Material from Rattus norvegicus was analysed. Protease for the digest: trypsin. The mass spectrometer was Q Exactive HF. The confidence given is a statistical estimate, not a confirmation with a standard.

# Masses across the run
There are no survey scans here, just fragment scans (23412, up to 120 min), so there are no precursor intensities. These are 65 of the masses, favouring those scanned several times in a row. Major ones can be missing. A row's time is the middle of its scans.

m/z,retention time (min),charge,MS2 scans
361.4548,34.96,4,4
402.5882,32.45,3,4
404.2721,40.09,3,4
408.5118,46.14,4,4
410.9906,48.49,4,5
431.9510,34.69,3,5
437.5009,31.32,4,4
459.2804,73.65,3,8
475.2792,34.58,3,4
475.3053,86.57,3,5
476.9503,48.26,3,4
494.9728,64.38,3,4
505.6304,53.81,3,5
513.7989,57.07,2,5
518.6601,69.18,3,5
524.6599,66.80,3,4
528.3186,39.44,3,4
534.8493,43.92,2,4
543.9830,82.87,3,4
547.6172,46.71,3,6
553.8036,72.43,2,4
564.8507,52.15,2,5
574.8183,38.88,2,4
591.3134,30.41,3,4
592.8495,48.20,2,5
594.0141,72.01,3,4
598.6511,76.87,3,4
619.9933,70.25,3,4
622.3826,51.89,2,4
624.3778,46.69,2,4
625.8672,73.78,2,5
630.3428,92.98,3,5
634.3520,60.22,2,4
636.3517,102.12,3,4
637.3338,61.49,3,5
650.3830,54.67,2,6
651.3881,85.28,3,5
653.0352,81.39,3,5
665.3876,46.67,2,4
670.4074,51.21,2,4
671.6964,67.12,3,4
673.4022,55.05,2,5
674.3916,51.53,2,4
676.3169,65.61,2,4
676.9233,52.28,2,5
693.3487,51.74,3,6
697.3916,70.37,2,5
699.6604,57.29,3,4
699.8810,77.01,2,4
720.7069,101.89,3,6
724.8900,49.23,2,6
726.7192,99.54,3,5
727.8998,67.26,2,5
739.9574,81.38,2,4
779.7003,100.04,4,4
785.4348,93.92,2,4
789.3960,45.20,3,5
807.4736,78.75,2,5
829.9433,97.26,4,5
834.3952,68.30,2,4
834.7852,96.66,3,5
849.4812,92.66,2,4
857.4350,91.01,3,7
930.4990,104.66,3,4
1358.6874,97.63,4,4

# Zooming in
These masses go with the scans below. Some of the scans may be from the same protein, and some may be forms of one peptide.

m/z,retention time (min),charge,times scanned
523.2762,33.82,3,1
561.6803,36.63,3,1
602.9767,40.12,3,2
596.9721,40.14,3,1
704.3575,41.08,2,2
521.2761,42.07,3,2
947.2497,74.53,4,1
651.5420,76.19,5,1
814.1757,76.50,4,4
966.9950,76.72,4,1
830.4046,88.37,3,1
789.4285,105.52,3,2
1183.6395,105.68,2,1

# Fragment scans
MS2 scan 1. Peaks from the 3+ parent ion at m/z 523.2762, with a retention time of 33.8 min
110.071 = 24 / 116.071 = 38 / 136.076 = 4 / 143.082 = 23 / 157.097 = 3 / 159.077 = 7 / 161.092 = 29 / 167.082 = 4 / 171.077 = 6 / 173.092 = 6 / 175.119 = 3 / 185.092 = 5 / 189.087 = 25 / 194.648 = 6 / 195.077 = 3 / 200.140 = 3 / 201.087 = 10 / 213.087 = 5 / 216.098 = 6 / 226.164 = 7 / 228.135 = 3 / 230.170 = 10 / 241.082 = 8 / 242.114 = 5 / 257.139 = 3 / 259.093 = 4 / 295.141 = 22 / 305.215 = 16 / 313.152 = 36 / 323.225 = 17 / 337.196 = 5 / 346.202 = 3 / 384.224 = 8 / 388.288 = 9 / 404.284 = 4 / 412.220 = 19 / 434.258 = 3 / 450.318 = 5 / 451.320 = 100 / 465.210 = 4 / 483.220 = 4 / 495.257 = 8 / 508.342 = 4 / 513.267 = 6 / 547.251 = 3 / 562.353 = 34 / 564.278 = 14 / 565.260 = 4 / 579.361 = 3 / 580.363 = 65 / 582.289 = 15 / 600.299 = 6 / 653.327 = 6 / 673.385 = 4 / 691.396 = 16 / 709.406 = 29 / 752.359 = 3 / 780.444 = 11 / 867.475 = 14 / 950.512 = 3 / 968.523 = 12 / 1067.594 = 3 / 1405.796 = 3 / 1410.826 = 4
Peak identities:
157.097	int(PS-CO)
159.077	int(SA)
161.092	a2
167.082	int(PS-H2O)
171.077	b2-H2O
173.092	int(AE-CO)
185.092	int(PS)
189.087	b2
200.140	int(QV-CO)
201.087	int(AE)
216.098	int(SQ)
226.164	y1²⁺
228.135	int(QV)
241.082	int(EE-H2O)
259.093	int(EE)
295.141	int(PSQ-H2O)
305.215	tag ion
313.152	int(PSQ)
346.202	y3-H2O²⁺
412.220	int(PSQV)
451.320	y1
483.220	b5-H2O
513.267	int(PSQVT)
562.353	y2-H2O
580.363	y2
582.289	b6-H2O
600.299	b6
691.396	y3-H2O
709.406	y3
780.444	y4
867.475	y5
950.512	y6-H2O
968.523	y6
1067.594	y7
Candidate sequences:
#1 STPSQVTSAEEK(+304.21) 99%
Source protein: Microtubule-associated protein 1A (Map1a, P34926)

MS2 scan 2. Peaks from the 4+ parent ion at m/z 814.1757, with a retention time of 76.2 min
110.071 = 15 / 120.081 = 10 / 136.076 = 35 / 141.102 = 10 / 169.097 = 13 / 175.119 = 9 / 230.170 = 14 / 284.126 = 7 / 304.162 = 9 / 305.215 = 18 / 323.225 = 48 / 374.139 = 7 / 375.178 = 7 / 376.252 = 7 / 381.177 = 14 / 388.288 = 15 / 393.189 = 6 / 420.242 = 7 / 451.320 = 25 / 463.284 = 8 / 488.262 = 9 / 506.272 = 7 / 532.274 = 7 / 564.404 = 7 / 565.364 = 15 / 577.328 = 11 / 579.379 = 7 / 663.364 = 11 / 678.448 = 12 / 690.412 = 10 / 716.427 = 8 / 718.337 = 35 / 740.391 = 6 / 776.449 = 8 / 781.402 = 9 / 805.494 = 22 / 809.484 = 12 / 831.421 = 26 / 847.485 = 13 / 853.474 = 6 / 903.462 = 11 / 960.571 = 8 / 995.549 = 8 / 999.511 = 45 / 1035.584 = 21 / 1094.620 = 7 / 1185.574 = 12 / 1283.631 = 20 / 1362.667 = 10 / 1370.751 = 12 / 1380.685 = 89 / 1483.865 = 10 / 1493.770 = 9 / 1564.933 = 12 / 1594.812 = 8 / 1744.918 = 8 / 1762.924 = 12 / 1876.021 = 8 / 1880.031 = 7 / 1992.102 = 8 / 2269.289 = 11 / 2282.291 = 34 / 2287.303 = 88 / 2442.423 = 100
Peak identities:
110.071	imm. H
120.081	imm. F
136.076	imm. Y
175.119	y1
284.126	int(PGE)
304.162	y2
305.215	tag ion
381.177	int(PPGE)
393.189	int(PGHT)
506.272	int(PGHTL)
532.274	y4
690.412	b4
718.337	y6
831.421	y7
853.474	b5
995.549	b7
999.511	y9
1094.620	b8
1185.574	y11
Candidate sequences:
#1 (+304.21)-LSGQYAAVFGAPGHTLPPGEPALGEVEER 90%
Source protein: Microtubule-associated protein 1A (Map1a, P34926)

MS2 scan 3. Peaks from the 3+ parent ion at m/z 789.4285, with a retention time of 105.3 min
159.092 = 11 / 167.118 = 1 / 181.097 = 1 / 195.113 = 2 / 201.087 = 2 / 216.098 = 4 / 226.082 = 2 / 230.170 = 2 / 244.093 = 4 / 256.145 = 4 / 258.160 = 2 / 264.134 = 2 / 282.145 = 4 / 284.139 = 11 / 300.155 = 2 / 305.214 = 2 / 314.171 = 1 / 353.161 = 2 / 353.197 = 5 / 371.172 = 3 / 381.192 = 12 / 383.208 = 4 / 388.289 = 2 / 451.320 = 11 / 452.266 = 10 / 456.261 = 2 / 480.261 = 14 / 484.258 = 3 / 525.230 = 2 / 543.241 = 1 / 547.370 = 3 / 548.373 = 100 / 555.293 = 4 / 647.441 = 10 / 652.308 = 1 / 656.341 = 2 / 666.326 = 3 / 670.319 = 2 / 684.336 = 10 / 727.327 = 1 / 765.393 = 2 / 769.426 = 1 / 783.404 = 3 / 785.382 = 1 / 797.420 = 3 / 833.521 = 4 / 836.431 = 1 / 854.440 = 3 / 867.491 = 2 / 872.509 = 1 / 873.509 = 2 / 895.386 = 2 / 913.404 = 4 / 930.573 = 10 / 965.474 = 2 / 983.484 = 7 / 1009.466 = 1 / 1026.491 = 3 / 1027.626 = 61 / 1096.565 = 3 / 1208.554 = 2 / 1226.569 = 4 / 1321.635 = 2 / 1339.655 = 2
Peak identities:
159.092	imm. W
167.118	int(PP-CO)
195.113	int(PP)
201.087	int(AE)
216.098	a2
226.082	b2-H2O
244.093	b2
256.145	int(PW-CO)
282.145	int(PTT-H2O)
284.139	int(PW)
300.155	int(PTT)
305.214	tag ion
314.171	int(LAE)
353.161	int(PSW-H2O)
371.172	int(PSW)
381.192	int(PPW)
383.208	int(PWV)
451.320	y1
480.261	int(PPWV)
484.258	int(PSWL)
525.230	b5-H2O
543.241	b5
548.373	y2
555.293	int(PSWLA)
647.441	y3
670.319	int(PTTPSW)
684.336	int(PSWLAE)
727.327	b7
833.521	y4
895.386	b8-H2O
913.404	b8
930.573	y5
1009.466	b9-NH3
1026.491	b9
1027.626	y6
1208.554	b11-H2O
1226.569	b11
1321.635	b12-H2O
1339.655	b12
Candidate sequences:
#1 NEPTTPSWLAEIPPWVPK(+304.21) 99%
Source protein: Microtubule-associated protein 1A (Map1a, P34926)

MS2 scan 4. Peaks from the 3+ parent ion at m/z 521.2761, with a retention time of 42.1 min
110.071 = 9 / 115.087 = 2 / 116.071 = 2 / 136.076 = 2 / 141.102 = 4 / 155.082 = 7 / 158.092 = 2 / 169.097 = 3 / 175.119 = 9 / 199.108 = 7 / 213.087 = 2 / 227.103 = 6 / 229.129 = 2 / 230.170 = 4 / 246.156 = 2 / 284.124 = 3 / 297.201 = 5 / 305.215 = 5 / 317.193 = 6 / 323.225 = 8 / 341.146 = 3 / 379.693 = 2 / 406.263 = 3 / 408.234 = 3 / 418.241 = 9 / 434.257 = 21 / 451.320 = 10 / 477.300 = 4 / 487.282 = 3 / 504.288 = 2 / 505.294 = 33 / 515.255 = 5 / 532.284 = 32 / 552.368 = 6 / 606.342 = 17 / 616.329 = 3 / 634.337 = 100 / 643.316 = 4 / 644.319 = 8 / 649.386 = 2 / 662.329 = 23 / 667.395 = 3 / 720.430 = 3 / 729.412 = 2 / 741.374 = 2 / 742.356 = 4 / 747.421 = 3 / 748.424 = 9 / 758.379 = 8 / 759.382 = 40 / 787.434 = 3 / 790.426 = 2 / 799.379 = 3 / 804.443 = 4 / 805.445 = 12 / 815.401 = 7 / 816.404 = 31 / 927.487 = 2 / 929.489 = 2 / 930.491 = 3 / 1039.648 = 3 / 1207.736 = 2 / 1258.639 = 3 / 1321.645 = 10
Peak identities:
155.082	int(GP)
158.092	y1-NH3
175.119	y1
199.108	int(PE-CO)
227.103	int(PE)
229.129	y2-NH3
246.156	y2
284.124	int(GPE)
305.215	tag ion
317.193	y3
341.146	int(PEN)
379.693	y7²⁺
406.263	a1
418.241	y4
434.257	b1
477.300	a2
487.282	b2-H2O
505.294	b2
515.255	y5-NH3
532.284	y5
606.342	a3
616.329	b3-H2O
634.337	b3
643.316	y6-H2O
729.412	b4-H2O
747.421	b4
758.379	y7
804.443	b5
815.401	y8
Candidate sequences:
#1 (+304.21)-EAELGPENTAAR 99%
Source protein: Microtubule-associated protein 1A (Map1a, P34926)

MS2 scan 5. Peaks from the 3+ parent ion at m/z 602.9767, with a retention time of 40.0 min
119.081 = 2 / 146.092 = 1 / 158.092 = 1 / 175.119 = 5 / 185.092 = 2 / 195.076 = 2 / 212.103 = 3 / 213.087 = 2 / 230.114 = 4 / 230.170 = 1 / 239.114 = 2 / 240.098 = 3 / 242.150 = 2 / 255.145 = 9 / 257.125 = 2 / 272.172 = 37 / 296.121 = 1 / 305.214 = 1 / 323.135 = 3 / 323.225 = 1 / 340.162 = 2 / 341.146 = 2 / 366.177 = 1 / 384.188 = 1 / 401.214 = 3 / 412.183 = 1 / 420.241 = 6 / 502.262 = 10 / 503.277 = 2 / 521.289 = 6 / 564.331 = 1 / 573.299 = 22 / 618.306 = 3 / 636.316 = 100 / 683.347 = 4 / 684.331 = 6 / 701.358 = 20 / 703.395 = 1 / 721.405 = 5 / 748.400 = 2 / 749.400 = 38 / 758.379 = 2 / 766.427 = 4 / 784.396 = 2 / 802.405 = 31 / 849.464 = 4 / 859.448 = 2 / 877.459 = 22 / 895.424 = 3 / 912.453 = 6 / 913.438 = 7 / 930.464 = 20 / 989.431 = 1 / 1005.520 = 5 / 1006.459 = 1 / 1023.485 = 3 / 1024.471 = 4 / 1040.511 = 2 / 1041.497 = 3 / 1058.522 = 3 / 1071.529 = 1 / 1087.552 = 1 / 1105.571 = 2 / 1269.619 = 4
Peak identities:
158.092	y1-NH3
175.119	y1
212.103	int(QT-H2O)
230.114	int(QT)
242.150	int(LQ)
255.145	y2-NH3
257.125	int(QQ)
272.172	y2
305.214	tag ion
384.188	y3-NH3
401.214	y3
420.241	b1
502.262	y4
503.277	b2-H2O
521.289	b2
573.299	y5
618.306	b3-H2O
636.316	b3
683.347	y6-H2O
684.331	y6-NH3
701.358	y6
721.405	a4
749.400	b4
784.396	y7-H2O
802.405	y7
849.464	a5
859.448	b5-H2O
877.459	b5
912.453	y8-H2O
913.438	y8-NH3
930.464	y8
1005.520	b6
1040.511	y9-H2O
1041.497	y9-NH3
1058.522	y9
Candidate sequences:
#1 (+304.21)-DTDLQQTQATEPR 99%
Source protein: Microtubule-associated protein 1A (Map1a, P34926)

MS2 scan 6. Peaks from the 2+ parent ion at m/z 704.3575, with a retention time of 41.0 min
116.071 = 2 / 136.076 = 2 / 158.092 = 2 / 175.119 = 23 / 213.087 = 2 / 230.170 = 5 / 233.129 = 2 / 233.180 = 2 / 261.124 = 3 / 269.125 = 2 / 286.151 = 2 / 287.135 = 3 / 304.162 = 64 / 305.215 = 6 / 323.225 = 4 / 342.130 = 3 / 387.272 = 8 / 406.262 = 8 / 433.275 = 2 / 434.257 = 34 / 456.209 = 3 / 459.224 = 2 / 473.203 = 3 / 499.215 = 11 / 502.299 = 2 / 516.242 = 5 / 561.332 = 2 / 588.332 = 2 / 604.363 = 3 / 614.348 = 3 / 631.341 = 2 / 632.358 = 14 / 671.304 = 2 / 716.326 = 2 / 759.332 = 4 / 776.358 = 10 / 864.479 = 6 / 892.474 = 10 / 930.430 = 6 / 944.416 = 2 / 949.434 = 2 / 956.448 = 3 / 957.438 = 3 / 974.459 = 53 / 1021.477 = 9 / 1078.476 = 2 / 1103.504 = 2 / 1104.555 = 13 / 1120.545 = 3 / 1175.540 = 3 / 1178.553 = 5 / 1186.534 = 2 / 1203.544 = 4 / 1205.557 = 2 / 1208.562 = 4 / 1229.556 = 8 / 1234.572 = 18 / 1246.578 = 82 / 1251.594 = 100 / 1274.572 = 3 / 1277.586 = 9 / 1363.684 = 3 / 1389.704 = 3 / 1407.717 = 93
Peak identities:
136.076	imm. Y
158.092	y1-NH3
175.119	y1
286.151	y2-H2O
287.135	y2-NH3
304.162	y2
305.215	tag ion
342.130	int(PDE)
406.262	a1
434.257	b1
459.224	int(PTPY)
473.203	int(PYPD)
499.215	y4-NH3
516.242	y4
604.363	a3
614.348	b3-H2O
632.358	b3
671.304	int(PTPYPD)
759.332	y6-NH3
776.358	y6
864.479	a5
892.474	b5
956.448	y8-H2O
957.438	y8-NH3
974.459	y8
1104.555	b7
1407.717	precursor
Candidate sequences:
#1 (+304.21)-EPTPYPDER 99%
Source protein: Microtubule-associated protein 1A (Map1a, P34926)

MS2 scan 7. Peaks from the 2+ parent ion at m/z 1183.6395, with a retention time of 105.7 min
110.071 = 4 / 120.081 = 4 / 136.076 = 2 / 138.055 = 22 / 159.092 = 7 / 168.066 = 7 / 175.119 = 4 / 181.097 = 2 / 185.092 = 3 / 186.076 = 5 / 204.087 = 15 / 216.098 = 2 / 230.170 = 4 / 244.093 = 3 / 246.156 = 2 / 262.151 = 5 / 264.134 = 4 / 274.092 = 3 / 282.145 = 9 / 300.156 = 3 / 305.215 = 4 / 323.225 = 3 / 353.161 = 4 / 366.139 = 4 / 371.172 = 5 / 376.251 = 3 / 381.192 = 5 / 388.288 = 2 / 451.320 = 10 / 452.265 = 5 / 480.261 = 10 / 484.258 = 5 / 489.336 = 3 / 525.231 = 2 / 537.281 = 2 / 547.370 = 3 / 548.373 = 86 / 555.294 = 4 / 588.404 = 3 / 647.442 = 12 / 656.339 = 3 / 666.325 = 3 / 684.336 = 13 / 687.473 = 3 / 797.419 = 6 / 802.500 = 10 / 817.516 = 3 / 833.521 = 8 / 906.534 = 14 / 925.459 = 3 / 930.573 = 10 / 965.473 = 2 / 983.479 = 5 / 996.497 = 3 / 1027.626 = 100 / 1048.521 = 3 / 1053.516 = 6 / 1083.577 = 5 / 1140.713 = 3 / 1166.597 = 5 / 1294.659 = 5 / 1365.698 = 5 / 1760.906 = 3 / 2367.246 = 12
Same neutral mass as scan 3, at another charge and at about the same time. The peaks in common include that scan's b2, y1, y2, y3, y4, y5 and y6.
Peak identities:
159.092	imm. W
185.092	int(PS)
216.098	a2
244.093	b2
282.145	int(PTT-H2O)
300.156	int(PTT)
305.215	tag ion
353.161	int(PSW-H2O)
371.172	int(PSW)
381.192	int(PPW)
451.320	y1
480.261	int(PPWV)
484.258	int(PSWL)
525.231	b5-H2O
548.373	y2
555.294	int(PSWLA)
647.442	y3
684.336	int(PSWLAE)
833.521	y4
930.573	y5
1027.626	y6
1140.713	y7
Candidate sequences:
#1 NEPTTPSWLAEIPPWVPK(+304.21) 90%
Source protein: Microtubule-associated protein 1A (Map1a, P34926)

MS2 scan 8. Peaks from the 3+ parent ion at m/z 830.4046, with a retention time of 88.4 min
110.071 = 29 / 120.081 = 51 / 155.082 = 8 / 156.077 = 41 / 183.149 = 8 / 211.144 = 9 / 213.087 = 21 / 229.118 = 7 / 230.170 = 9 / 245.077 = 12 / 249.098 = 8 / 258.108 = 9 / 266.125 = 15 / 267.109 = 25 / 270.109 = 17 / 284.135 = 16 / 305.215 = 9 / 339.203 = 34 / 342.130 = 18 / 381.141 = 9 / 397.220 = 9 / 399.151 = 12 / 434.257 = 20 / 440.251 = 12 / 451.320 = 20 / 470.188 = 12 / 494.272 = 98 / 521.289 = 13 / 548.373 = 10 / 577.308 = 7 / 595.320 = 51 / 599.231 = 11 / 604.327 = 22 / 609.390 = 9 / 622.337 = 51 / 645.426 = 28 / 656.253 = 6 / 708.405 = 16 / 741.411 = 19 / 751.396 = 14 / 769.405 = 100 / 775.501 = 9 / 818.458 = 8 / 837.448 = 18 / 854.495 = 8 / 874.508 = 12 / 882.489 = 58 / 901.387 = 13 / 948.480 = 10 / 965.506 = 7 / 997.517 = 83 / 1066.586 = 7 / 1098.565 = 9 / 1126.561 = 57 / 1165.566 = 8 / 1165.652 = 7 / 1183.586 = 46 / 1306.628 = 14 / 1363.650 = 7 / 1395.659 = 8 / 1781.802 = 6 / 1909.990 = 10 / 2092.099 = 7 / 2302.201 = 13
Peak identities:
110.071	imm. H
120.081	imm. F
155.082	int(GP)
156.077	y1
183.149	int(PL-CO)
211.144	int(PL)
213.087	int(PD)
229.118	int(LD)
245.077	int(DE)
258.108	int(EQ)
266.125	y2-H2O
267.109	y2-NH3
270.109	int(GPD)
284.135	y2
305.215	tag ion
339.203	int(PLQ)
342.130	int(PDE)
397.220	y3
399.151	int(DEGP)
434.257	b1
440.251	int(TPLQ)
470.188	int(PDEQ)
494.272	y4
521.289	b2
577.308	y5-H2O
595.320	y5
599.231	int(PDEQE)
604.327	b3-H2O
622.337	b3
708.405	y6
741.411	a4
751.396	b4-H2O
769.405	b4
837.448	y7
854.495	a5
882.489	b5
948.480	y8-NH3
965.506	y8
997.517	b6
1098.565	a7
1126.561	b7
1165.566	b8-H2O
1183.586	b8
1306.628	y11
1363.650	y12
1395.659	b10
1781.802	b13
Candidate sequences:
#1 (+304.21)-ESTFLDEGPDEQEITPLQH 99%
Source protein: Microtubule-associated protein 1A (Map1a, P34926)

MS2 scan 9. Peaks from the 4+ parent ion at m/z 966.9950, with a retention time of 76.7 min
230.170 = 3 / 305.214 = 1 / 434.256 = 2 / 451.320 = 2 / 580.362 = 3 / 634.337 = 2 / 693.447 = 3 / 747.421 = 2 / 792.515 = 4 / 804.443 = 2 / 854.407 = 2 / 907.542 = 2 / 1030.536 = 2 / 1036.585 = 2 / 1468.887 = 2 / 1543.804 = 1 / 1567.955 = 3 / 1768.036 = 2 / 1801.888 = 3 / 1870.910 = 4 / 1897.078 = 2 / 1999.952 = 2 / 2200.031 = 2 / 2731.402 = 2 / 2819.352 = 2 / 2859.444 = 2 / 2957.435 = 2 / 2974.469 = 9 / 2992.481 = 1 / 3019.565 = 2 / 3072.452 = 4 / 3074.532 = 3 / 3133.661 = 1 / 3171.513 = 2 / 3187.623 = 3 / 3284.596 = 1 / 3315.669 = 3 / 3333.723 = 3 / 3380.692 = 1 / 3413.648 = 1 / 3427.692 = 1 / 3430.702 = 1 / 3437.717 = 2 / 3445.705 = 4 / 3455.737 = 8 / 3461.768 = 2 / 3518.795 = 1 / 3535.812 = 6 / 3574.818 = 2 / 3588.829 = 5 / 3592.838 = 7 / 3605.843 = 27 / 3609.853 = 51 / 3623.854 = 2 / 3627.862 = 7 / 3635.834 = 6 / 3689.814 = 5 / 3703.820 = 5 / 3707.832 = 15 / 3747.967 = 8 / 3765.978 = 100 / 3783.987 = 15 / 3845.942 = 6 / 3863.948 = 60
Compared with scan 4, this peptide measures about 2303.14 Da heavier. Shared peaks include that scan's b1, b3, b4 and b5.
Peak identities:
305.214	tag ion
434.256	b1
451.320	y1
580.362	y2
634.337	b3
693.447	y3
747.421	b4
792.515	y4
804.443	b5
907.542	y5
1030.536	b7
1036.585	y6
1468.887	y7
1543.804	b12
1567.955	y8
1768.036	y10
1801.888	b14
1870.910	b15-H3PO4
1897.078	y11
1999.952	b16-H3PO4
2200.031	b18-H3PO4
2731.402	b20-H3PO4
3074.532	b23-H3PO4
3133.661	y23-H3PO4
3187.623	b24-H3PO4
3333.723	y25-H3PO4
Candidate sequences:
#1 (+304.21)-EAELGPENTAAREES(+79.97)EAEVK(+304.21)EDVIEK(+304.21) 90%
Source protein: Microtubule-associated protein 1A (Map1a, P34926)

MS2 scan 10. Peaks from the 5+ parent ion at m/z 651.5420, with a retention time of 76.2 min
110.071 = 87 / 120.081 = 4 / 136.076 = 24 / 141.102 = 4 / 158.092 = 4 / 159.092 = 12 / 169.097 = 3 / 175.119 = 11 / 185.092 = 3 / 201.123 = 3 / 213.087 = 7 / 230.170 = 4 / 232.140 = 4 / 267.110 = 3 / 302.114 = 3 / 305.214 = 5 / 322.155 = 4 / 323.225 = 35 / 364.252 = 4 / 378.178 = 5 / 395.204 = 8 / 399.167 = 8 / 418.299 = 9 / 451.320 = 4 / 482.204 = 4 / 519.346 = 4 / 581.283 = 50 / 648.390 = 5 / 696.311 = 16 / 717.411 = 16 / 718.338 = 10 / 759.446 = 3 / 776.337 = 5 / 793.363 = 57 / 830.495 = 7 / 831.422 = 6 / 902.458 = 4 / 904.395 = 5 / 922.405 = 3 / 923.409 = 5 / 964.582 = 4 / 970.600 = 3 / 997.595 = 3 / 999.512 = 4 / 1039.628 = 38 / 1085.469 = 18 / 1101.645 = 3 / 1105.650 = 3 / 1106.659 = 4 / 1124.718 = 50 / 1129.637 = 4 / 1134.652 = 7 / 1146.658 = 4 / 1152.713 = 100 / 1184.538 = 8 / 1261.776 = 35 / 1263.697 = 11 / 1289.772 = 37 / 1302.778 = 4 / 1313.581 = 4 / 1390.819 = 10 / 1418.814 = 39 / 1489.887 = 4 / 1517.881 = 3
Same neutral mass as scan 2, in a different charge state and at about the same time. Recurring here: scan 2's y1, y6, y7 and y9.
Peak identities:
110.071	imm. H
120.081	imm. F
136.076	imm. Y
158.092	y1-NH3
175.119	y1
305.214	tag ion
322.155	y5-H2O²⁺
418.299	b1
718.338	y6
831.422	y7
902.458	y8
999.512	y9
Candidate sequences:
#1 (+304.21)-LSGQYAAVFGAPGHTLPPGEPALGEVEER 60%
#2 something unlisted 40%
Source protein: Microtubule-associated protein 1A (Map1a, P34926), if the peptide is right

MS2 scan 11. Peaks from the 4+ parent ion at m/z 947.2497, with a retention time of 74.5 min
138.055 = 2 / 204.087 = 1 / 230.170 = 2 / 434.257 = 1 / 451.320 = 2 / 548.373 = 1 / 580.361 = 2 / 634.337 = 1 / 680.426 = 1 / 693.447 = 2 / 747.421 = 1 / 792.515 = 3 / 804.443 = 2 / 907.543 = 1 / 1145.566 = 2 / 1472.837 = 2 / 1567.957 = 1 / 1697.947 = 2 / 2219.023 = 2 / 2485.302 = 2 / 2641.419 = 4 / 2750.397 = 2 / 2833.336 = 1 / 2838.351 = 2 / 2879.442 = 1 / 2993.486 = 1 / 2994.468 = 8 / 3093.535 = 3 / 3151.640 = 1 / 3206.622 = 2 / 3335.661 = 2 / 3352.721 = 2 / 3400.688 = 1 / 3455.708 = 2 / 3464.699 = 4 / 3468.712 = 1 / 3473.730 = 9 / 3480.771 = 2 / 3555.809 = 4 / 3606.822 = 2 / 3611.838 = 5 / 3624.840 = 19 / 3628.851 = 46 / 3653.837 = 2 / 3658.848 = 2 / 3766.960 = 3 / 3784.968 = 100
Against scan 9, the neutral mass is about 78.98 Da lighter. Recurring here: scan 9's b4, b5, y1, y2, y3, y4, y5 and y8.
Peak identities:
434.257	b1
451.320	y1
580.361	y2
634.337	b3
693.447	y3
747.421	b4
792.515	y4
804.443	b5
907.543	y5
1145.566	b8
1567.957	y8
2219.023	b18
2641.419	y18
2750.397	b20
2879.442	b21
2994.468	b22
3093.535	b23
3206.622	b24
3335.661	b25
3352.721	y25
Candidate sequences:
#1 (+304.21)-EAELGPEN(+0.98)TAAREESEAEVK(+304.21)EDVIEK(+304.21) 85%
#2 something unlisted 15%
Source protein: Microtubule-associated protein 1A (Map1a, P34926)

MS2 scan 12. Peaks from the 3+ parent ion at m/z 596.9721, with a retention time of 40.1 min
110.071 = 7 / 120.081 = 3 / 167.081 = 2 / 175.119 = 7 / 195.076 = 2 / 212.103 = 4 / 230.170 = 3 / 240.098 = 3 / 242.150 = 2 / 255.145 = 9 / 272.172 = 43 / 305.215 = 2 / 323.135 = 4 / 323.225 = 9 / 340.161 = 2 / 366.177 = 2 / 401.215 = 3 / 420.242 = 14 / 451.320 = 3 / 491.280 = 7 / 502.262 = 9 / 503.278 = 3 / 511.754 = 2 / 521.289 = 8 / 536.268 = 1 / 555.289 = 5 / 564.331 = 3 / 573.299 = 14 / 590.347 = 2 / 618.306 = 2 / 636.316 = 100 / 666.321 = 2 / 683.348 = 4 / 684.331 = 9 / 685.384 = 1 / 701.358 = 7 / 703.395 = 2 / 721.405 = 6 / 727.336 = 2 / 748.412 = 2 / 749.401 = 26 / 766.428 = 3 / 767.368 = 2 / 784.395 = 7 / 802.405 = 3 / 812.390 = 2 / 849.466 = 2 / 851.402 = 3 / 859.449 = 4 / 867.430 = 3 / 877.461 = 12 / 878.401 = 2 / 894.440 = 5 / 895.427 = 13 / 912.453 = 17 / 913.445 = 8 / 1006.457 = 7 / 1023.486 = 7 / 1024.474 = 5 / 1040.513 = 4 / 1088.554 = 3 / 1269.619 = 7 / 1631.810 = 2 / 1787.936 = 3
Against scan 5, the neutral mass is about 18.01 Da lighter. The peaks in common include scan 5's b4, b5, y1, y2, y3, y4, y5 and y6. Shifted by that mass: that scan's y7 to 784.395, y8 to 912.453, y9 to 1040.513.
Peak identities:
175.119	y1
212.103	int(QT(-18.01))
242.150	int(LQ)
255.145	y2-NH3
272.172	y2
305.215	tag ion
340.161	int(QQT(-18.01))
401.215	y3
420.242	b1
502.262	y4
503.278	b2-H2O
511.754	y9-H2O²⁺
521.289	b2
555.289	y5-H2O
573.299	y5
618.306	b3-H2O
636.316	b3
683.348	y6-H2O
684.331	y6-NH3
701.358	y6
721.405	a4
749.401	b4
767.368	y7-NH3
784.395	y7
849.466	a5
859.449	b5-H2O
877.461	b5
894.440	y8-H2O
895.427	y8-NH3
912.453	y8
1023.486	y9-NH3
1040.513	y9
1088.554	b7
Candidate sequences:
#1 (+304.21)-DTDLQQT(-18.01)QATEPR 90%
Source protein: Microtubule-associated protein 1A (Map1a, P34926)

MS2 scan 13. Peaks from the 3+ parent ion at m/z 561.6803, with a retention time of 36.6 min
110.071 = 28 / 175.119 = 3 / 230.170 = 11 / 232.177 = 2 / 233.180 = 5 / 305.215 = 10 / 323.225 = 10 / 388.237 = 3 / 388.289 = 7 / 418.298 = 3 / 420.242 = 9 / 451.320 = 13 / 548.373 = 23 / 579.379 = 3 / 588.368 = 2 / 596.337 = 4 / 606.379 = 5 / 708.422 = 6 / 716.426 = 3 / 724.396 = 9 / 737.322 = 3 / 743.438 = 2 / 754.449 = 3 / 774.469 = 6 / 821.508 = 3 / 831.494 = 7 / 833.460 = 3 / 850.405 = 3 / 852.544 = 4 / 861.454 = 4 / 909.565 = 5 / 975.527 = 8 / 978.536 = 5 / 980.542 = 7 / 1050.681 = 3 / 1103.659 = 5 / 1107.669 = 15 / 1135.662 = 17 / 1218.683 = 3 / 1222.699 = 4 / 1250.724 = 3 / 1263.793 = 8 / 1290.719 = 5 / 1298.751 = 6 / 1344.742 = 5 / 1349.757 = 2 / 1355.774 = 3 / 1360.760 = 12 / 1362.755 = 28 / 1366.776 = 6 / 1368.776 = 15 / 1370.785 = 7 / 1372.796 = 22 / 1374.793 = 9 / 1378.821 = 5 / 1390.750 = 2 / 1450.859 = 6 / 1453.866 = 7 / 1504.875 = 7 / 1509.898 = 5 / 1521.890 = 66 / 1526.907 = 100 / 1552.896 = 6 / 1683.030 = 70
Peak identities:
305.215	tag ion
420.242	b1
451.320	y1
548.373	y2
774.469	y4
831.494	y5
852.544	b2
909.565	b3
1107.669	a5
1135.662	b5
1263.793	y6
1683.030	precursor
Candidate sequences:
#1 (+304.21)-DK(+304.21)GPEPK(+304.21) 70%
#2 something unlisted 30%
Source protein: Microtubule-associated protein 1A (Map1a, P34926), if the peptide is right

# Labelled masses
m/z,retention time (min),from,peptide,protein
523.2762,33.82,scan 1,STPSQVTSAEEK(+304.21),Map1a
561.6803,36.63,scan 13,(+304.21)-DK(+304.21)GPEPK(+304.21) (uncertain),"Map1a, if the peptide is right"
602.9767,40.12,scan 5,(+304.21)-DTDLQQTQATEPR,Map1a
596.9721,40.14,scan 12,(+304.21)-DTDLQQT(-18.01)QATEPR,Map1a
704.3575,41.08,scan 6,(+304.21)-EPTPYPDER,Map1a
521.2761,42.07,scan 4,(+304.21)-EAELGPENTAAR,Map1a
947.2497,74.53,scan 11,(+304.21)-EAELGPEN(+0.98)TAAREESEAEVK(+304.21)EDVIEK(+304.21),Map1a
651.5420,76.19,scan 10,(+304.21)-LSGQYAAVFGAPGHTLPPGEPALGEVEER (uncertain),"Map1a, if the peptide is right"
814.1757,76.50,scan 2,(+304.21)-LSGQYAAVFGAPGHTLPPGEPALGEVEER,Map1a
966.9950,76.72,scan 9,(+304.21)-EAELGPENTAAREES(+79.97)EAEVK(+304.21)EDVIEK(+304.21),Map1a
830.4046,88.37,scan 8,(+304.21)-ESTFLDEGPDEQEITPLQH,Map1a
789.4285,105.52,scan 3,NEPTTPSWLAEIPPWVPK(+304.21),Map1a
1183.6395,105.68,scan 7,NEPTTPSWLAEIPPWVPK(+304.21),Map1a

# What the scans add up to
- Scans 1, 2, 3, 4, 5, 6, 7, 8, 9, 11 and 12: 8 peptides of Microtubule-associated protein 1A (Map1a, P34926). These scans cover residues 629-654, 949-977, 1426-1438, 1693-1711, 1797-1814, 1921-1929 and 2620-2631 of its 2774 residues. Scans 10 and 13 may belong here too.